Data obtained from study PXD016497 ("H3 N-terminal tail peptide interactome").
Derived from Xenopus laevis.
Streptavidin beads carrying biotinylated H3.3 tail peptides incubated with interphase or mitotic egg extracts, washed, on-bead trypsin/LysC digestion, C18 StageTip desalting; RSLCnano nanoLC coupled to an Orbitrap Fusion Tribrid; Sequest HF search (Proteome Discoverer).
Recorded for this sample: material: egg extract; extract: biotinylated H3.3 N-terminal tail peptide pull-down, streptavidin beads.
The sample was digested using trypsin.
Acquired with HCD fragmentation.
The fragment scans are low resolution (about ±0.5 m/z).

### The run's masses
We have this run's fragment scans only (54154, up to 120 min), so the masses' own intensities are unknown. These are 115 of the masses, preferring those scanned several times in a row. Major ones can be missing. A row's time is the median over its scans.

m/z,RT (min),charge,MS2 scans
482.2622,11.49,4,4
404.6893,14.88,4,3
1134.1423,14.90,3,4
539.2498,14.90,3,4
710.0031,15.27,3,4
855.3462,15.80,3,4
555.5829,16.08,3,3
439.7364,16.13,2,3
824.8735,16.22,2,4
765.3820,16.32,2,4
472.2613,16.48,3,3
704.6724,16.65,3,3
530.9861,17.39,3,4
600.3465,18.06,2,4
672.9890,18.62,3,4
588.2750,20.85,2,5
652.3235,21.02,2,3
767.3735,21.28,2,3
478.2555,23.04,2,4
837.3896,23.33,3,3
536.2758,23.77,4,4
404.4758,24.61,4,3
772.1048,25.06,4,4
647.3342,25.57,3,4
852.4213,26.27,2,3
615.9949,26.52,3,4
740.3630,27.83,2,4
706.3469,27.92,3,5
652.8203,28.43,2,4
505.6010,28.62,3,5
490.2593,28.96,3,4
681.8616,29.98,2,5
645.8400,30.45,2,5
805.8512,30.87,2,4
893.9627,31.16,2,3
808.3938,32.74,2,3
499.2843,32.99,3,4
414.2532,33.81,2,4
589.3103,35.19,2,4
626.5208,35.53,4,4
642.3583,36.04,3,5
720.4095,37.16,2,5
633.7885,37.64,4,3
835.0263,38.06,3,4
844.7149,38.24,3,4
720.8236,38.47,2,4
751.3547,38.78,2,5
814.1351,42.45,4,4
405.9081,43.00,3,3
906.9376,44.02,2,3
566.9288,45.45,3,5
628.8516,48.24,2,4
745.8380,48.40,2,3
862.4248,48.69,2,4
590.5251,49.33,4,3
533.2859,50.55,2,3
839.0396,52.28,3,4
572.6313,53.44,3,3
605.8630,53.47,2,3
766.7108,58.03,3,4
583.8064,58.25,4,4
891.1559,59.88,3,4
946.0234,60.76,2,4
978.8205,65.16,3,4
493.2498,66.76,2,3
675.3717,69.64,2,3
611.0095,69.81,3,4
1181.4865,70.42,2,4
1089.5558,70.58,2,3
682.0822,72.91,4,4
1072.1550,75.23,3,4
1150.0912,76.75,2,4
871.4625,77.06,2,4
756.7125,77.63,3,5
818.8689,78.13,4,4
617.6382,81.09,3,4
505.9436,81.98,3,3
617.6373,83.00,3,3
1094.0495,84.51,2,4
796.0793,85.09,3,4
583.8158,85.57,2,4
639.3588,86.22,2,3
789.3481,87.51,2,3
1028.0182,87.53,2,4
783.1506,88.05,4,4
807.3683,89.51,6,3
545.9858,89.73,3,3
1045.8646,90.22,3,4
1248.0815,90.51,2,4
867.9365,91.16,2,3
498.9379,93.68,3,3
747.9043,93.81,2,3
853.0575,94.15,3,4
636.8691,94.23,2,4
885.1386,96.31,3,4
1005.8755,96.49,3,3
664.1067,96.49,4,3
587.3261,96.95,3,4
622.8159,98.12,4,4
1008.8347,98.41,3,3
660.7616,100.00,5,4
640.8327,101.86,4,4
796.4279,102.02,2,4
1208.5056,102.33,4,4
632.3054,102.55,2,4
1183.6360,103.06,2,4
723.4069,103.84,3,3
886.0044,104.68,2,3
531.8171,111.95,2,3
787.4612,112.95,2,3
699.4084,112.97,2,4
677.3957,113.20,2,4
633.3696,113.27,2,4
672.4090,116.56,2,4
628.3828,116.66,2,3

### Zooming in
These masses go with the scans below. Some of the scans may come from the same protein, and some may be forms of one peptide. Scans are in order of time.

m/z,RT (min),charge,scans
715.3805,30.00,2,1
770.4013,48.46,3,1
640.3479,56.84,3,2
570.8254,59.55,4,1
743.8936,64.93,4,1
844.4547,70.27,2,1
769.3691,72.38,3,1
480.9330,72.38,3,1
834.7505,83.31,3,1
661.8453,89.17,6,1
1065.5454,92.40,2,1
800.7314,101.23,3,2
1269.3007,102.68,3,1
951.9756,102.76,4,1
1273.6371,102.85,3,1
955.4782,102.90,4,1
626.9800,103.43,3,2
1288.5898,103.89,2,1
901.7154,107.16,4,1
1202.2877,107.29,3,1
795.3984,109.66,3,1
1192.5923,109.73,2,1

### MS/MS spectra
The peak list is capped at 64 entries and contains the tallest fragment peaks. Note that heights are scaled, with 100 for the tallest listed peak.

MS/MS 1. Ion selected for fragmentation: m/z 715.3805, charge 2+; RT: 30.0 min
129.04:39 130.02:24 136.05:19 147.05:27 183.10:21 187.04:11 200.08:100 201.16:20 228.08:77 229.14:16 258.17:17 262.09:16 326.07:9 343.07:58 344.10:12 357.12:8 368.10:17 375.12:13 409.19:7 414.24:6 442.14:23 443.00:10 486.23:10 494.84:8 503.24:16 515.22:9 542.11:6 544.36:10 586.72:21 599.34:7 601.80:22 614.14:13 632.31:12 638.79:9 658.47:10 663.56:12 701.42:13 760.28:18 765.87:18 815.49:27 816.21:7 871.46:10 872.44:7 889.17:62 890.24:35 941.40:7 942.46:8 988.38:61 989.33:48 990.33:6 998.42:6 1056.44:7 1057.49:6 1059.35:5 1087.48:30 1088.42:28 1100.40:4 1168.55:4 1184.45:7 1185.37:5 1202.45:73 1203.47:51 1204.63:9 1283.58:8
Interpretation: NLDVVEQEKIDK [almost certain]
What each peak is: y1 +K at 147.05, y2 +D at 262.09, y3 +I at 375.12, y4 +K at 503.24, y5 +E at 632.31, y6 +Q at 760.28, y7 +E at 889.17, y8 +V at 988.38, y8(2+) at 494.84, y9 +V at 1087.48, y9(2+) at 544.36, y10 +D at 1202.45, y10(2+) at 601.80, y11(2+) +L at 658.47, b2 +NL at 228.08, b3 +D at 343.07, b4 +V at 442.14, b10 at 1168.55, b11 +D at 1283.58, y1-18 at 129.04, y3-18 at 357.12, y4-17 at 486.23, y10-18 at 1184.45, b3-17 at 326.07, a2 at 200.08, a4 at 414.24, y7 M+1 at 890.24, y8 M+1 at 989.33, y10-18 M+1 at 1185.37, y10 M+1 at 1203.47

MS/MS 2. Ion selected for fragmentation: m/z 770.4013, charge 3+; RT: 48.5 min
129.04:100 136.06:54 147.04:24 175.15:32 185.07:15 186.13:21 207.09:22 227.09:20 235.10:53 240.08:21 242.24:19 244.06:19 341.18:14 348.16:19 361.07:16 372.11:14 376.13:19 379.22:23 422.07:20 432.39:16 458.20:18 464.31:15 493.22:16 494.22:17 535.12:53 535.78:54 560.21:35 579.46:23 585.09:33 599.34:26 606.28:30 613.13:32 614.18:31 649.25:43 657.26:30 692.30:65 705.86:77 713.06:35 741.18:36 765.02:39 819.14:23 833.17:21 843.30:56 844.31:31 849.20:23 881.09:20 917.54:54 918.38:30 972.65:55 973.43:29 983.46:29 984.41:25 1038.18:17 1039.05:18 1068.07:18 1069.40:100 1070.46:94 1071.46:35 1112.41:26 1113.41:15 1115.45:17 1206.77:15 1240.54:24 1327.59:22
Interpretation: YALQHIQEEKPEGLINEAAR [almost certain]
What each peak is: y1 +R at 175.15, y5 at 560.21, y8 +GLI at 843.30, y9 +E at 972.65, y10 +P at 1069.40, y10(2+) at 535.78, y11(2+) +K at 599.34, y15(2+) at 849.20, y16(2+) +H at 917.54, y18(2+) +LQ at 1038.18, y18(3+) at 692.30, b2 +YA at 235.10, b3 +L at 348.16, b5 +QH at 613.13, b8 +IQE at 983.46, b9 +E at 1112.41, b10 +K at 1240.54, b14(2+) at 819.14, b19(2+) at 1068.07, b4-18 at 458.20, a2 at 207.09, imm. Y at 136.06, y8 M+1 at 844.31, b9 M+1 at 1113.41

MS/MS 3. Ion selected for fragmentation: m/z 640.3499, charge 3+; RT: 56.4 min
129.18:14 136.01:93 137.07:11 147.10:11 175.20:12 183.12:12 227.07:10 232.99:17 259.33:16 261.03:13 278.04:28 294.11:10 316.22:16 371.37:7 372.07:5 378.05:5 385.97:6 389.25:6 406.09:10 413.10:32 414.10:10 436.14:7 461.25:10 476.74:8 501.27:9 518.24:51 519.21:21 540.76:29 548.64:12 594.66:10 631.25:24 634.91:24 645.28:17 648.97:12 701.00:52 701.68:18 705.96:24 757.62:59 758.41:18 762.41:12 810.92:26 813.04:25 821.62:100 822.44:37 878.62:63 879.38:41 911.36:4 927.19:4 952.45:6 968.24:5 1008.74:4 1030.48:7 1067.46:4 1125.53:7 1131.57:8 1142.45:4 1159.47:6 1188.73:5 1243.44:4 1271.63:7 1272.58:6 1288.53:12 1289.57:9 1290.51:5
Interpretation: YNQLLRIEEELGSKAR [almost certain]
What each peak is: y1 +R at 175.20, y4 +SKA at 461.25, y5 +G at 518.24, y6 +L at 631.25, y6(2+) at 316.22, y10 at 1131.57, y12(2+) +LR at 701.00, y13(2+) +L at 757.62, y14(2+) +Q at 821.62, y15(2+) +N at 878.62, b2 +YN at 278.04, b3 +Q at 406.09, b8 at 1030.48, b9 +E at 1159.47, b10 +E at 1288.53, b10(2+) at 645.28, b11(2+) +L at 701.68, y8-18(2+) at 436.14, b2-17 at 261.03, b9-17 at 1142.45, b10-17 at 1271.63, imm. Y at 136.01, b10-17 M+1 at 1272.58, b10 M+1 at 1289.57

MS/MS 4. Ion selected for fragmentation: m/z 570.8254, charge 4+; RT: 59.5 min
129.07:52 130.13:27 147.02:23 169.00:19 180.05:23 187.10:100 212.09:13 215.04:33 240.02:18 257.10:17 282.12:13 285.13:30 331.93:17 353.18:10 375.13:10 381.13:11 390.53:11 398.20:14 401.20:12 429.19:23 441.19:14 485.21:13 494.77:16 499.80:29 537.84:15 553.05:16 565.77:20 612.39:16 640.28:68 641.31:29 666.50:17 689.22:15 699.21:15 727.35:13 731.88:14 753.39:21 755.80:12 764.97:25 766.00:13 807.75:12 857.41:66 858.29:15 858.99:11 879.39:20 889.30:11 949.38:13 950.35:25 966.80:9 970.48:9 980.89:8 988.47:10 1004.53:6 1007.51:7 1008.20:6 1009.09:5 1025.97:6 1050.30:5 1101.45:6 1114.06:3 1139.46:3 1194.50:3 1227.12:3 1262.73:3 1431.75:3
Compared with scan 1, this peptide measures about 850.53 Da heavier. The peaks in common include scan 1's y1, y3, y8 and y8(2+).
Interpretation: TIAPALVGKNLDVVEQEKIDK [almost certain]
What each peak is: y1 +K at 147.02, y3 +ID at 375.13, y8 at 988.47, y8(2+) at 494.77, y14(2+) at 807.75, y15(2+) +V at 857.41, y17(2+) +AL at 949.38, y20(3+) +IAP at 727.35, b2 +TI at 215.04, b7 at 666.50, y1-18 at 129.07, y4-18 at 485.21, y8-18 at 970.48, a2 at 187.10, y7 or b17(2+) at 889.30

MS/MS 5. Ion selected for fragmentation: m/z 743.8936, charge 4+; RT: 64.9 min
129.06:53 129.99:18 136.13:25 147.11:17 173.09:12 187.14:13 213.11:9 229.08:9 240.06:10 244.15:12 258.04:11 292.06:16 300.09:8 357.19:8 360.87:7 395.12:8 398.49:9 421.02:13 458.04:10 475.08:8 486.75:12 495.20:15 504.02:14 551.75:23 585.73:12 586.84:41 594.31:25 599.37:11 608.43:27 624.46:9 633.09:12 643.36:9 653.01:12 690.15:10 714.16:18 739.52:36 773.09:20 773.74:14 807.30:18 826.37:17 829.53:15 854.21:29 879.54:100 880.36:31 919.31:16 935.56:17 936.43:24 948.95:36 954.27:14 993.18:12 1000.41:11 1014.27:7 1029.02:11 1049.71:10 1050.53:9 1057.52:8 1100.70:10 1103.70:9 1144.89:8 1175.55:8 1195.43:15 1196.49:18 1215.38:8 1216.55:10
Interpretation: no reliable match

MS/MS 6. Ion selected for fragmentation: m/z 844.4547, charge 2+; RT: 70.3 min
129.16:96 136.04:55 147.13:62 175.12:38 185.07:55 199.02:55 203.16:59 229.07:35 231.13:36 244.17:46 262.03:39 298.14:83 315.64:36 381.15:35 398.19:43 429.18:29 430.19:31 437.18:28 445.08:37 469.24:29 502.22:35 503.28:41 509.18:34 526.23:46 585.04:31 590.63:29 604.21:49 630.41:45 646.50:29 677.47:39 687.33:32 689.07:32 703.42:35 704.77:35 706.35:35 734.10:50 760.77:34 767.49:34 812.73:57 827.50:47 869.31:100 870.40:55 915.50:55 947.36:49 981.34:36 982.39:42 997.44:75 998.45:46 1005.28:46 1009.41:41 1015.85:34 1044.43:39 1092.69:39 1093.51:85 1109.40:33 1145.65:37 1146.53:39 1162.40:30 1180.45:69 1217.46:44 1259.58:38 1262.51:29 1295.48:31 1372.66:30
Interpretation: TTLLNYILTEQHNK [almost certain]
What each peak is: y1 +K at 147.13, y3 +HN at 398.19, y4 +Q at 526.23, y7 +LTE at 869.31, y8 +I at 982.39, y9 +Y at 1145.65, y10 +N at 1259.58, y10(2+) at 630.41, y11 +L at 1372.66, b2 +TT at 203.16, b4 +LL at 429.18, b6 +NY at 706.35, b2-18 at 185.07, b3-18 at 298.14, a2 at 175.12, imm. Y at 136.04, y7 M+1 at 870.40

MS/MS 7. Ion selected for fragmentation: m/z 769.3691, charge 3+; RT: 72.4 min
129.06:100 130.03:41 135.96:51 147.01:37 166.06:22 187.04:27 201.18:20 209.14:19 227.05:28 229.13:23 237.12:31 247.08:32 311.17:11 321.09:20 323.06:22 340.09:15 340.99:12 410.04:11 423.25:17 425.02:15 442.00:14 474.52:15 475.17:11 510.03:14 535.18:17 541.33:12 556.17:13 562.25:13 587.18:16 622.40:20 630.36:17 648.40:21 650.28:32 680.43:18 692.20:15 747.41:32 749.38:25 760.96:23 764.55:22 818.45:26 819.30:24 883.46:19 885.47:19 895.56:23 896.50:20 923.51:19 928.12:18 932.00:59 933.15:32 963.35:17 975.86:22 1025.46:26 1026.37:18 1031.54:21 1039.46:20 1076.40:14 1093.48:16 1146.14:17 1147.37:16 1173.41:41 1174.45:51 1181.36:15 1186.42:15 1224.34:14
Interpretation: NNQSPEFSTKPIVDYYFEK [almost certain]
What each peak is: y1 +K at 147.01, y3 +FE at 423.25, y5 +YY at 749.38, y7 +VD at 963.35, y8 +I at 1076.40, y9 +P at 1173.41, y9(2+) at 587.18, y14(2+) at 883.46, y15(2+) +P at 932.00, y16(2+) +S at 975.86, y17(2+) +Q at 1039.46, b2 +NN at 229.13, b5 +QSP at 541.33, y1-18 at 129.06, b3-17 at 340.09, a2 at 201.18, imm. Y at 135.96

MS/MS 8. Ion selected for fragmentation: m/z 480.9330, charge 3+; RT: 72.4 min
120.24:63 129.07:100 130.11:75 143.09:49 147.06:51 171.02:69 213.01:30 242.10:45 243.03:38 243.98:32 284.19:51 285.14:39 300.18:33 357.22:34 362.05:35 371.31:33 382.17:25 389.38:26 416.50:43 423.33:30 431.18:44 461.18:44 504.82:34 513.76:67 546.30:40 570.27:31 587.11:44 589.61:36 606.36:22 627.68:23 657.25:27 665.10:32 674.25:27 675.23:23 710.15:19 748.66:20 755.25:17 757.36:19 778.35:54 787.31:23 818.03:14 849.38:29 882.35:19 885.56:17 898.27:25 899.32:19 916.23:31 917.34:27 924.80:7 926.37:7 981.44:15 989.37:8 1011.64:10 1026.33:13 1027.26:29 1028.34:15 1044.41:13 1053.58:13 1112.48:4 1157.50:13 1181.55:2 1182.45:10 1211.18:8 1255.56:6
Interpretation: LGLIQELQDFHK [almost certain]
What each peak is: y1 +K at 147.06, y3 +FH at 431.18, y4 +D at 546.30, y5 +Q at 674.25, y6 +L at 787.31, y8 +QE at 1044.41, b2 +LG at 171.02, y1-18 at 129.07, y5-17 at 657.25, a2 at 143.09, y2 or b3 at 284.19, b10-18(2+) or y9-18(2+) at 570.27, y9 or b10 at 1157.50, imm. F at 120.24

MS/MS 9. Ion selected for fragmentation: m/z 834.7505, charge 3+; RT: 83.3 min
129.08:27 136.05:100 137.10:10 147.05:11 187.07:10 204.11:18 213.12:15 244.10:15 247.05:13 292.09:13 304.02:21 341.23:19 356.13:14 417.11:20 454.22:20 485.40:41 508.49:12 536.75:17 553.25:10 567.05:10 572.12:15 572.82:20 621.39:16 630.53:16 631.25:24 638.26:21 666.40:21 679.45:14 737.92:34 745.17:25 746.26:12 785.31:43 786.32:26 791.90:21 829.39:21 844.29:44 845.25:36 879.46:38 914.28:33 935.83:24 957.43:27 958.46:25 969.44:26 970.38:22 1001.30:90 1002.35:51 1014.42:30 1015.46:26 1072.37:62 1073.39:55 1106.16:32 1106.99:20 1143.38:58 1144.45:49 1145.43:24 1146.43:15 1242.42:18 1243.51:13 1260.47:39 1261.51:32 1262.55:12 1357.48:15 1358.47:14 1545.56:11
Interpretation: AGYPDKIVIGMDVAASEFYRDGK [almost certain]
What each peak is: y1 +K at 147.05, y2 +G at 204.11, y5 +YRD at 638.26, y6 +F at 785.31, y7 +E at 914.28, y8 +S at 1001.30, y9 +A at 1072.37, y9(2+) at 536.75, y10 +A at 1143.38, y10(2+) at 572.12, y11 +V at 1242.42, y12 +D at 1357.48, y12(2+) at 679.45, y14 +GM at 1545.56, y16(2+) +VI at 879.46, y17(2+) +I at 935.83, y20(2+) +PDK at 1106.16, y20(3+) at 737.92, y21(3+) +Y at 791.90, b3 +AGY at 292.09, b8 at 844.29, b9 +I at 957.43, b12 +GMD at 1260.47, b12(2+) at 631.25, b7 or y13(2+) at 745.17, b10 or b19(2+) at 1014.42, imm. Y at 136.05, y6 M+1 at 786.32, y8 M+1 at 1002.35, y10 M+1 at 1144.45, y11 M+1 at 1243.51, b12 M+1 at 1261.51, y12 M+1 at 1358.47

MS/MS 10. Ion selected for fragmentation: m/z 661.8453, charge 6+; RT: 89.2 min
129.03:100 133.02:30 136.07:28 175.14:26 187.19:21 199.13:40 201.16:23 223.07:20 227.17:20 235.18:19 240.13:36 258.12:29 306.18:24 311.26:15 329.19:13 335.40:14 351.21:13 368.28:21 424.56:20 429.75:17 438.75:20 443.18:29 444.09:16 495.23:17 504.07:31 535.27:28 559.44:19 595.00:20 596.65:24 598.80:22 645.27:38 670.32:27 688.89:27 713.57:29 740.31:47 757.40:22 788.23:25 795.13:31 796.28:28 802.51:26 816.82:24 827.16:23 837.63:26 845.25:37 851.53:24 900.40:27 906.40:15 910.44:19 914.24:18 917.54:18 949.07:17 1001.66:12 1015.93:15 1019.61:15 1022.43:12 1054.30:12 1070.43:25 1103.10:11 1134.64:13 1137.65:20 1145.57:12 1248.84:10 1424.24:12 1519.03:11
Interpretation: QQQEGVSHLISIIKDNHEDIKLIEQGLNDNLHMR with an M+1 precursor [highly likely]
What each peak is: y1 +R at 175.14, y2 +M at 306.18, y3 +H at 443.18, y9(2+) at 535.27, y17(2+) at 1019.61, y21(3+) at 845.25, y27(3+) at 1070.43, b2(2+) +QQ at 129.03, b7 at 757.40, b9(2+) +HL at 504.07, b2-17 at 240.13, b7-17 at 740.31, y5 or b6 at 670.32, y19(2+) or y30-18(3+) at 1145.57

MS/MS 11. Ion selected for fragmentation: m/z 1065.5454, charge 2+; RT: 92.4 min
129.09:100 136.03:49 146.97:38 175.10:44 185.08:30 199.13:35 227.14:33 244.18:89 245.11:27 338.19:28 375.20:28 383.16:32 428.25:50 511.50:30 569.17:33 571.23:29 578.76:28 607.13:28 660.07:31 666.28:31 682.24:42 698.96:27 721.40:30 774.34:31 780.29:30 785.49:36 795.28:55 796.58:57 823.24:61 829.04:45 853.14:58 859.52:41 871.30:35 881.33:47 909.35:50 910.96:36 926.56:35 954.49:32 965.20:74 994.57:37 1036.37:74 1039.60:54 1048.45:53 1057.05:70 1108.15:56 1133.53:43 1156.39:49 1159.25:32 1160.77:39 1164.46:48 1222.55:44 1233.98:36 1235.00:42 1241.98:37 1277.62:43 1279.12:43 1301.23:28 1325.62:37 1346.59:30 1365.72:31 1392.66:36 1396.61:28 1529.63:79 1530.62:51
Interpretation: ALSSEIHDLQQIISQEYR [almost certain]
What each peak is: y1 +R at 175.10, y2 +Y at 338.19, y5 +SQE at 682.24, y6 +I at 795.28, y8 +QI at 1036.37, y9 +Q at 1164.46, y10 +L at 1277.62, y11 +D at 1392.66, y12 +H at 1529.63, b2 +AL at 185.08, b8 at 853.14, b11 +LQQ at 1222.55, a3 at 244.18, imm. Y at 136.03, y12 M+1 at 1530.62

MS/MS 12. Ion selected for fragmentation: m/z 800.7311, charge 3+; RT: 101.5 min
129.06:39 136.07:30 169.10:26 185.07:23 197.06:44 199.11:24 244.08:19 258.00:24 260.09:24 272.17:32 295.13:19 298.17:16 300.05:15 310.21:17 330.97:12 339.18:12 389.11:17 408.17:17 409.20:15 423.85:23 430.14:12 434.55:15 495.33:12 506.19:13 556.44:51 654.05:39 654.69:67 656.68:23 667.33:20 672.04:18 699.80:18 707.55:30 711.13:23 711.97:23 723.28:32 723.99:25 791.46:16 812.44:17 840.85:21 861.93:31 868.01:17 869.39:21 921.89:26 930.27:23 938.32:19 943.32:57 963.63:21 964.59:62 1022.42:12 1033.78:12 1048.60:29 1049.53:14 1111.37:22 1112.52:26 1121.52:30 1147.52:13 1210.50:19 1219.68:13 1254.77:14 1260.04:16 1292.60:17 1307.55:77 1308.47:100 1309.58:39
Interpretation: LAMQEFM(+15.99)ILPVGADSFKEAMR [more likely than not] or LAM(+15.99)QEFMILPVGADSFKEAMR [less likely]
The site of the modification is ambiguous.
What each peak is (best match): y4 at 506.19, y10 at 1111.37, y10(2+) at 556.44, y11 +V at 1210.50, y12 +P at 1307.55, y12(2+) at 654.69, y13(2+) +L at 711.13, y15(2+) +M(+15.99)I at 840.85, b2 +LA at 185.07, b3-18 at 298.17

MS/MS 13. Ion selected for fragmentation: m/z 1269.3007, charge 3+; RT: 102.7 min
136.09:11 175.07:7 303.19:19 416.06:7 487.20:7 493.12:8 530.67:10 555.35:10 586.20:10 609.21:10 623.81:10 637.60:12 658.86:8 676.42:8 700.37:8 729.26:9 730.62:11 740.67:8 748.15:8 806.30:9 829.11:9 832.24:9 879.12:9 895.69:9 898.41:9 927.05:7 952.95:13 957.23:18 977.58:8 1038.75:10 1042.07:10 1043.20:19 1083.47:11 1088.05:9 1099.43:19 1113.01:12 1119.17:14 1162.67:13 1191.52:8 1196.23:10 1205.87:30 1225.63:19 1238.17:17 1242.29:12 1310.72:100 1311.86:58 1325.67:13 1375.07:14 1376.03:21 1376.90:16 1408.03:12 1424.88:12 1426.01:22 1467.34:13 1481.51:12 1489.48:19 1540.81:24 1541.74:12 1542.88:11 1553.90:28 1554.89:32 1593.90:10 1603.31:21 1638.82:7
Interpretation: IESAQAVEEVEPLPDDYYTRPINLTEVTTLDQR with an M+1 precursor [highly likely]
What each peak is: y1 +R at 175.07, y2 +Q at 303.19, y7 at 832.24, y15(2+) at 879.12, y17(2+) +YY at 1042.07, y18(2+) +D at 1099.43, y20(2+) +PD at 1205.87, y22(2+) +PL at 1310.72, y23(2+) +E at 1375.07, y24(2+) +V at 1424.88, y25(2+) +E at 1489.48, y26(2+) +E at 1553.90, y27(2+) +V at 1603.31, imm. Y at 136.09

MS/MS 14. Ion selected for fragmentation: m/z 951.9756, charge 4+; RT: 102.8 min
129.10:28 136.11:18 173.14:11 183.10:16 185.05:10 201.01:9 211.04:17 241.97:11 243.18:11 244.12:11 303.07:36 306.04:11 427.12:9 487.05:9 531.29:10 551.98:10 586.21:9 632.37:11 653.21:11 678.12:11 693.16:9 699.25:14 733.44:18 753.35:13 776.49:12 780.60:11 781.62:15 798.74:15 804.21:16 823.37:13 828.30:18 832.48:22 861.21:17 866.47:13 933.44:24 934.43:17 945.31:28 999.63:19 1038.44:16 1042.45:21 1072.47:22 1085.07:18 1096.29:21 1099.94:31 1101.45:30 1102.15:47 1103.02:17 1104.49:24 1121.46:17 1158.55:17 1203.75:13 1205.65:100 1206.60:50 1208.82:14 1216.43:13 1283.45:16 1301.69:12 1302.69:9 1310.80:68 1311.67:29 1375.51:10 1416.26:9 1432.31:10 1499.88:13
Interpretation: IESAQAVEEVEPLPDDYYTRPINLTEVTTLDQR [highly likely]
What each peak is: y2 +QR at 303.07, y4 +LD at 531.29, y5 +T at 632.37, y6 +T at 733.44, y7 +V at 832.48, y13 at 1499.88, y17(2+) at 1042.45, y18(2+) +D at 1099.94, y20(2+) +PD at 1205.65, y22(2+) +PL at 1310.80, y23(2+) +E at 1375.51, b2 +IE at 243.18, b7 at 699.25, b8 +E at 828.30, y10-17 at 1158.55, b10-18 at 1038.44, y20(3+) or b15(2+) at 804.21, imm. Y at 136.11

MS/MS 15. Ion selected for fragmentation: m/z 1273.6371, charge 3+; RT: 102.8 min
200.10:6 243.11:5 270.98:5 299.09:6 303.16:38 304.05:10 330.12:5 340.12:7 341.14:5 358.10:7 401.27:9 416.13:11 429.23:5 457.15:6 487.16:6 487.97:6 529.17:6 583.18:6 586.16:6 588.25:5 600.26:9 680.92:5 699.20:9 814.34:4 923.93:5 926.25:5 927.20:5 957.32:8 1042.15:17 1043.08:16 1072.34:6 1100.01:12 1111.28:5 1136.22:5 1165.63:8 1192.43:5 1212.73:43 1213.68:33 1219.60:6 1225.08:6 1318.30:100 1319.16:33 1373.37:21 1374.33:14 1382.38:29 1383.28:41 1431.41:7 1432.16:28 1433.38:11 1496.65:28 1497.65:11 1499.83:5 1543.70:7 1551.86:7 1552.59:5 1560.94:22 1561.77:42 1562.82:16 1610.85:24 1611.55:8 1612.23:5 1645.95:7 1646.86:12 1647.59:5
Interpretation: IESAQAVEEVEPLPEDYYTRPINLTEVTTLDQR [almost certain]
What each peak is: y2 +QR at 303.16, y10(2+) at 588.25, y13 +PIN at 1499.83, y17(2+) at 1042.15, y18(2+) +D at 1100.01, y20(2+) +PE at 1212.73, y23(2+) +EPL at 1382.38, y24(2+) +V at 1432.16, y25(2+) +E at 1496.65, y26(2+) +E at 1560.94, y28(2+) +AV at 1645.95, b2 +IE at 243.11, b3 +S at 330.12, b4 +A at 401.27, b5 +Q at 529.17, b6 +A at 600.26, b7 +V at 699.20, b9 +EE at 957.32, b27(2+) at 1543.70, y7-18 at 814.34, y23-18(2+) at 1373.37, y26-18(2+) at 1551.86, b6-17 at 583.18

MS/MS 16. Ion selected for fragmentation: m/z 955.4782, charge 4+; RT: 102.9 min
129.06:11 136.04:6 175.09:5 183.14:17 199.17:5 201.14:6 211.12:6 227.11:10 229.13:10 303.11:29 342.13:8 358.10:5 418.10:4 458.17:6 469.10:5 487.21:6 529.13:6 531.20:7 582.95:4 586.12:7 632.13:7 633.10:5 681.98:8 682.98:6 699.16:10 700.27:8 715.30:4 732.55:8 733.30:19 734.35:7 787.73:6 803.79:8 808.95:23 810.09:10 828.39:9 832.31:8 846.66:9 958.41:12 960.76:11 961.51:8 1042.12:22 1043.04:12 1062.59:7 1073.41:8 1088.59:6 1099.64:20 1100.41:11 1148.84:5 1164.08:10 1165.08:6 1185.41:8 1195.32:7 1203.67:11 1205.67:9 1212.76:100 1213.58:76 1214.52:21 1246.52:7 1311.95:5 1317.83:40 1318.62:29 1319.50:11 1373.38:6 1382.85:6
Same neutral mass as scan 15, at another charge and at about the same time. The peaks in common include scan 15's b5, b7, y2, y17(2+), y18(2+) and y20(2+).
Interpretation: IESAQAVEEVEPLPEDYYTRPINLTEVTTLDQR [almost certain]
What each peak is: y1 +R at 175.09, y2 +Q at 303.11, y3 +D at 418.10, y4 +L at 531.20, y5 +T at 632.13, y6 +T at 733.30, y7 +V at 832.31, y8 +E at 961.51, y9 +T at 1062.59, y16(2+) at 960.76, y17(2+) +Y at 1042.12, y18(2+) +D at 1099.64, y20(2+) +PE at 1212.76, y20(3+) at 808.95, y21(3+) +L at 846.66, y22(2+) +P at 1317.83, b5 at 529.13, b7 +AV at 699.16, b8 +E at 828.39, b11 +EVE at 1185.41, y6-18 at 715.30, y20-18(2+) at 1203.67, b19-18(2+) at 1073.41, y19(2+) or y30(3+) at 1164.08, imm. Y at 136.04, y6 M+1 at 734.35

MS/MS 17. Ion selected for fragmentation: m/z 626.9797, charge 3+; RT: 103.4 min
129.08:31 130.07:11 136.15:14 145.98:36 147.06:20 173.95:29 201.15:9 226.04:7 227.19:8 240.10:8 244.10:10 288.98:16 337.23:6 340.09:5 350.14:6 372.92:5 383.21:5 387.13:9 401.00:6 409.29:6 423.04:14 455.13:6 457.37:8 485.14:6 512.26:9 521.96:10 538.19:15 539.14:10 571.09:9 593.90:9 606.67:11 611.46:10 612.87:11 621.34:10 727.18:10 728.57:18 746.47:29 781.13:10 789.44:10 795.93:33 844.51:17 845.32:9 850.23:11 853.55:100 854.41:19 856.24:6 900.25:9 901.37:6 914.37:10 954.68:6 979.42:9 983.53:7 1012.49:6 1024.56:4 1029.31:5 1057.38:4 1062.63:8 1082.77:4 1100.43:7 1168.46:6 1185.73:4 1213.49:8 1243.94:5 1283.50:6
Interpretation: (+42.01)-MDVDRLQEALKDFEK [almost certain]
What each peak is: y1 +K at 147.06, y3 +FE at 423.04, y4 +D at 538.19, y8 at 979.42, y12(2+) at 746.47, y13(2+) +V at 795.93, y14(2+) +D at 853.55, b1 +(+42.01)-M at 173.95, b2 +D at 288.98, b6(2+) at 387.13, b7 +Q at 900.25, b8 +E at 1029.31, b9 +A at 1100.43, b10 +L at 1213.49, y1-18 at 129.08, y14-18(2+) at 844.51, b4-18 at 485.14, a1 at 145.98, b7 M+1 at 901.37

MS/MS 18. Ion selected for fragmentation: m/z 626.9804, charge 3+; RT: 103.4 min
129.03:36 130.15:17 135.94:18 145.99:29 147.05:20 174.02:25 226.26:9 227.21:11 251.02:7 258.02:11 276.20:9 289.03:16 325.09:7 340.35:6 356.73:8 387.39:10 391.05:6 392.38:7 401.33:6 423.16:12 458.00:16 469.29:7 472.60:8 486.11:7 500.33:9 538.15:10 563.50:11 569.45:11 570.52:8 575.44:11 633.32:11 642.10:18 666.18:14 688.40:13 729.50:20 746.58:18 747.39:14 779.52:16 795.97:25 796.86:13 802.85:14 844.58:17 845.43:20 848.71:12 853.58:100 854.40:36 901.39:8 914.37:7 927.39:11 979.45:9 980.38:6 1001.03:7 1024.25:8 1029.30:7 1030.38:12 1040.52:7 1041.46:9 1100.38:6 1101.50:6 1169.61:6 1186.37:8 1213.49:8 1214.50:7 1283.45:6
The same precursor as scan 17 and at about the same time. The peaks in common include that scan's b10, y1, y3, y4, y8, y12(2+), y13(2+) and y14(2+).
Interpretation: (+42.01)-MDVDRLQEALKDFEK [almost certain]
What each peak is: y1 +K at 147.05, y2 +E at 276.20, y3 +F at 423.16, y4 +D at 538.15, y5 +K at 666.18, y6 +L at 779.52, y8 +EA at 979.45, y12(2+) at 746.58, y13(2+) +V at 795.97, y14(2+) +D at 853.58, y14(3+) at 569.45, b1 +(+42.01)-M at 174.02, b2 +D at 289.03, b8 at 1029.30, b9 +A at 1100.38, b10 +L at 1213.49, b13(2+) +KDF at 802.85, y1-18 at 129.03, y2-18 at 258.02, y14-18(2+) at 844.58, a1 at 145.99, y8 M+1 at 980.38, b10 M+1 at 1214.50

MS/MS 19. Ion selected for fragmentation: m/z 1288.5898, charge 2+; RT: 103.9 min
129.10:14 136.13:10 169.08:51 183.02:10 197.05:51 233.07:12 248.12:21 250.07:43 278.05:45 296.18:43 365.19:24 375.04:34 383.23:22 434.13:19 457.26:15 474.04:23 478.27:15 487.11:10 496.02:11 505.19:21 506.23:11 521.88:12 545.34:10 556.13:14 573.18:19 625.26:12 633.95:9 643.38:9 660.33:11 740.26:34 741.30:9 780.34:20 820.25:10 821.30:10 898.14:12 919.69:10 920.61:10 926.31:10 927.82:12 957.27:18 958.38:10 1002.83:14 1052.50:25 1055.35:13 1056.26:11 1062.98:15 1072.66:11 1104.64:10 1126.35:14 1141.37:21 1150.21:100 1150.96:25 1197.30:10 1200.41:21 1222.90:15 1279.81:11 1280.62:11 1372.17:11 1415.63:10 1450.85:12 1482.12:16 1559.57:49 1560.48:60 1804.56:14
Interpretation: NYPVVSIEDPFDQDHWEAWTK [almost certain]
What each peak is: y2 +TK at 248.12, y3 +W at 434.13, y4 +A at 505.19, y6 +WE at 820.25, y7 +H at 957.27, y9 +QD at 1200.41, y12 +PFD at 1559.57, y12(2+) at 780.34, y16(2+) at 1002.83, y19(2+) +PVV at 1150.21, b2 +NY at 278.05, b3 +P at 375.04, b4 +V at 474.04, b5 +V at 573.18, b6 +S at 660.33, y4-18 at 487.11, y8-17 at 1055.35, b5-17 at 556.13, a2 at 250.07, p-18(2+) at 1279.81, y7 M+1 at 958.38, y8-17 M+1 at 1056.26

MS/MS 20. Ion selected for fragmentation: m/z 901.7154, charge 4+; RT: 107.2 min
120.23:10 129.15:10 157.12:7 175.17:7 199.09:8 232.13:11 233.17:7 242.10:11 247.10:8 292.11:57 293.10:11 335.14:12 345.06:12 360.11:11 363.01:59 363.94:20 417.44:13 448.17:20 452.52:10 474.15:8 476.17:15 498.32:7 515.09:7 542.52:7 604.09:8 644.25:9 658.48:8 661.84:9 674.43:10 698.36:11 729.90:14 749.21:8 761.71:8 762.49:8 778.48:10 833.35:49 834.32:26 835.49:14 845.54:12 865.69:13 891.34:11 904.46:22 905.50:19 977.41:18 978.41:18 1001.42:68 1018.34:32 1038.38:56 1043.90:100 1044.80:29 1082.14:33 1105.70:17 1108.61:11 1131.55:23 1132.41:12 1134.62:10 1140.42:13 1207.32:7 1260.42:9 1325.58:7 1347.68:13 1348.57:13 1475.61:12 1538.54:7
Interpretation: SGFAIQAEEEQLRVQLDTIQSELNAPTQFKGR [almost certain]
What each peak is: y1 +R at 175.17, y2 +G at 232.13, y3 +K at 360.11, y7 at 833.35, y7(2+) at 417.44, y8 +A at 904.46, y9 +N at 1018.34, y10 +L at 1131.55, y12 +SE at 1347.68, y12(2+) at 674.43, y13 +Q at 1475.61, y15(2+) +TI at 845.54, y25(3+) at 977.41, y27(3+) +QA at 1043.90, b3 +SGF at 292.11, b4 +A at 363.01, b5 +I at 476.17, b6 +Q at 604.09, y1-18 at 157.12, b4-18 at 345.06, a4 at 335.14, a5 at 448.17, b16-18(2+) or y23(3+) at 891.34, b4 M+1 at 363.94, y7 M+1 at 834.32, y10 M+1 at 1132.41, y12 M+1 at 1348.57

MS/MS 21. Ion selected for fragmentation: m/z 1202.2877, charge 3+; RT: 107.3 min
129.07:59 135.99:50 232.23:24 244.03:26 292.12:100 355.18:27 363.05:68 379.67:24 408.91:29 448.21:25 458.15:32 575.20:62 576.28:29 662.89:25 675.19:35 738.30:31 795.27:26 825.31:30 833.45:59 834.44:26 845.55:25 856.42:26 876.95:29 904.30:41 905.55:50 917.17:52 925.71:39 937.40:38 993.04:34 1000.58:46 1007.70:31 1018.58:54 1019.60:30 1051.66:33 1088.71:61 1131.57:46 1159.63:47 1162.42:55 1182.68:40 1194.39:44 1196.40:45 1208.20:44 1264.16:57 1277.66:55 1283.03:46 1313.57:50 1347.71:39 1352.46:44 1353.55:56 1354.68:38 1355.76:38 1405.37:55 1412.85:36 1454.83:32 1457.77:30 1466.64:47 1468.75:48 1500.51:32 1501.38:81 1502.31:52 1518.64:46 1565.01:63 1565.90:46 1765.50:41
Interpretation: SGFAIQAEEEQLRVQLDTIQSELNAPTQFKGR with an M+1 precursor [highly likely]
What each peak is: y2 +GR at 232.23, y7 at 833.45, y8 +A at 904.30, y9 +N at 1018.58, y10 +L at 1131.57, y12 +SE at 1347.71, y14(2+) +IQ at 795.27, y15(2+) +T at 845.55, y27(2+) at 1565.01, b3 +SGF at 292.12, b4 +A at 363.05, b7 +IQA at 675.19, y13-18 at 1457.77, a5 at 448.21, y7 M+1 at 834.44, y9 M+1 at 1019.60

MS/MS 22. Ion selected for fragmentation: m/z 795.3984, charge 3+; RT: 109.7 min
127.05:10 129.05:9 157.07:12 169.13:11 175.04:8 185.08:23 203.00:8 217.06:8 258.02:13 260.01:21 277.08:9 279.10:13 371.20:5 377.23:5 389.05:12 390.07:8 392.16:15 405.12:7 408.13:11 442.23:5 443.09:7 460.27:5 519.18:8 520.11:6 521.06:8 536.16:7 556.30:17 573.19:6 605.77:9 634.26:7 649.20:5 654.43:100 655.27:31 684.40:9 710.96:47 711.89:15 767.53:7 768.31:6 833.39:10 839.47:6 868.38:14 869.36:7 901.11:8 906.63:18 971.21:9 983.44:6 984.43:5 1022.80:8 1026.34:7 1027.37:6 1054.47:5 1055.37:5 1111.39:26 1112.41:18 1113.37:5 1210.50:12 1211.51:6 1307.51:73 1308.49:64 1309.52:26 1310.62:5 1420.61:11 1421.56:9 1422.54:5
Interpretation: LAMQEFMILPVGADSFKEAMR [almost certain]
What each peak is: y1 +R at 175.04, y3 +AM at 377.23, y5 +KE at 634.26, y7 +SF at 868.38, y8 +D at 983.44, y9 +A at 1054.47, y10 +G at 1111.39, y10(2+) at 556.30, y10(3+) at 371.20, y11 +V at 1210.50, y11(2+) at 605.77, y12 +P at 1307.51, y12(2+) at 654.43, y13 +L at 1420.61, y13(2+) at 710.96, y14(2+) +I at 767.53, y16(2+) +FM at 906.63, y17(2+) +E at 971.21, b2 +LA at 185.08, b5 +MQE at 573.19, a2 at 157.07, y15(2+) or b7-18 at 833.39, y7 M+1 at 869.36, y10 M+1 at 1112.41, y11 M+1 at 1211.51, y12 M+1 at 1308.49, y13 M+1 at 1421.56

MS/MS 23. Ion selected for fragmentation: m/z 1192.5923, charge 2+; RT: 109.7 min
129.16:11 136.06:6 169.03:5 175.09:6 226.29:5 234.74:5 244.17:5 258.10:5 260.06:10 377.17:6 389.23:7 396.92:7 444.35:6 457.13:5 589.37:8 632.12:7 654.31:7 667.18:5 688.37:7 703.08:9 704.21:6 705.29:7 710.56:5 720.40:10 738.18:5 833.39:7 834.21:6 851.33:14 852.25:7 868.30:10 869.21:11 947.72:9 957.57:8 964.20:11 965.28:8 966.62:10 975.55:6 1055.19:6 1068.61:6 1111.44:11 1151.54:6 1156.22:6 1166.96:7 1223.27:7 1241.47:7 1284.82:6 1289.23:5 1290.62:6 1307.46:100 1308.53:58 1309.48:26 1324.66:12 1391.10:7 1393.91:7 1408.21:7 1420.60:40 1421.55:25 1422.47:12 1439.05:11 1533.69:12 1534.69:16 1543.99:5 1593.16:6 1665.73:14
The same neutral mass as scan 22, in a different charge state and at about the same time. Recurring here: scan 22's y1, y3, y7, y10, y12, y12(2+) and y13.
Interpretation: LAMQEFMILPVGADSFKEAMR [highly likely]
What each peak is: y1 +R at 175.09, y3 +AM at 377.17, y7 at 868.30, y10 +GAD at 1111.44, y12 +PV at 1307.46, y12(2+) at 654.31, y13 +L at 1420.60, y14 +I at 1533.69, b6 at 720.40, b8 +MI at 964.20, y12-17 at 1290.62, b6-17 at 703.08, b7 or y7-17 at 851.33, y12 M+1 at 1308.53, y13 M+1 at 1421.55

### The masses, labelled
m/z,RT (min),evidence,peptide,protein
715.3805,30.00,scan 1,NLDVVEQEKIDK,eno1 (or a close relative)
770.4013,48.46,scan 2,YALQHIQEEKPEGLINEAAR,CobW C-terminal domain-containing protein (A0A974E0K7)
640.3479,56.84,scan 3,YNQLLRIEEELGSKAR,eno1
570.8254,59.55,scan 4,TIAPALVGKNLDVVEQEKIDK,a variant or close relative of eno1
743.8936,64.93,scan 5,unassigned,-
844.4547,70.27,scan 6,TTLLNYILTEQHNK,CobW C-terminal domain-containing protein (A0A974E0K7)
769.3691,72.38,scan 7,NNQSPEFSTKPIVDYYFEK,cpne1.S
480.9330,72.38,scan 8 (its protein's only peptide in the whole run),LGLIQELQDFHK,trit1.L (rests on one peptide)
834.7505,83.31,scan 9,AGYPDKIVIGMDVAASEFYRDGK,eno1
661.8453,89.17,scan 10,QQQEGVSHLISIIKDNHEDIKLIEQGLNDNLHMR with an M+1 precursor,nup54.S
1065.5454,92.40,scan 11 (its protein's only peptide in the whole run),ALSSEIHDLQQIISQEYR,nuf2-a (or a close relative) (rests on one peptide)
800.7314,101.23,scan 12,LAMQEFM(+15.99)ILPVGADSFKEAMR (site uncertain),eno1
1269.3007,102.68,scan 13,IESAQAVEEVEPLPDDYYTRPINLTEVTTLDQR with an M+1 precursor,a variant or close relative of dctn4.S
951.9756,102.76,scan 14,IESAQAVEEVEPLPDDYYTRPINLTEVTTLDQR,a variant or close relative of dctn4.S
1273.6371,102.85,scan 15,IESAQAVEEVEPLPEDYYTRPINLTEVTTLDQR,dctn4.S
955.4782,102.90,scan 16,IESAQAVEEVEPLPEDYYTRPINLTEVTTLDQR,dctn4.S
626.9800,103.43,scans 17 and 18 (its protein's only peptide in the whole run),(+42.01)-MDVDRLQEALKDFEK,ppp4r2-a (or a close relative) (rests on one peptide)
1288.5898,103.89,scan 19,NYPVVSIEDPFDQDHWEAWTK,eno1
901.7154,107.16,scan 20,SGFAIQAEEEQLRVQLDTIQSELNAPTQFKGR,nup54.S
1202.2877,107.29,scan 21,SGFAIQAEEEQLRVQLDTIQSELNAPTQFKGR with an M+1 precursor,nup54.S
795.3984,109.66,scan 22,LAMQEFMILPVGADSFKEAMR,eno1
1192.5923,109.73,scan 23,LAMQEFMILPVGADSFKEAMR,eno1

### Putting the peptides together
- Scans 1, 3, 4, 9, 12, 19, 22 and 23: 6 peptides of Alpha-enolase (eno1, P08734) or of its close relatives.
- Scans 2 and 6: 2 peptides of CobW C-terminal domain-containing protein (XELAEV_18006854mg, A0A974E0K7). These scans cover residues 41-54 and 158-177 of its 364 residues.
- Scans 10, 20 and 21: 2 peptides of 54 kDa nucleoporin (nup54.S, A0A8J1LKZ2). These scans cover residues 481-512 and 551-584 of its 589 residues.
- Scans 13, 14, 15 and 16: 2 peptides of Dynactin subunit 4 (dctn4.S, A0A8J0UUK1) or of its close relatives.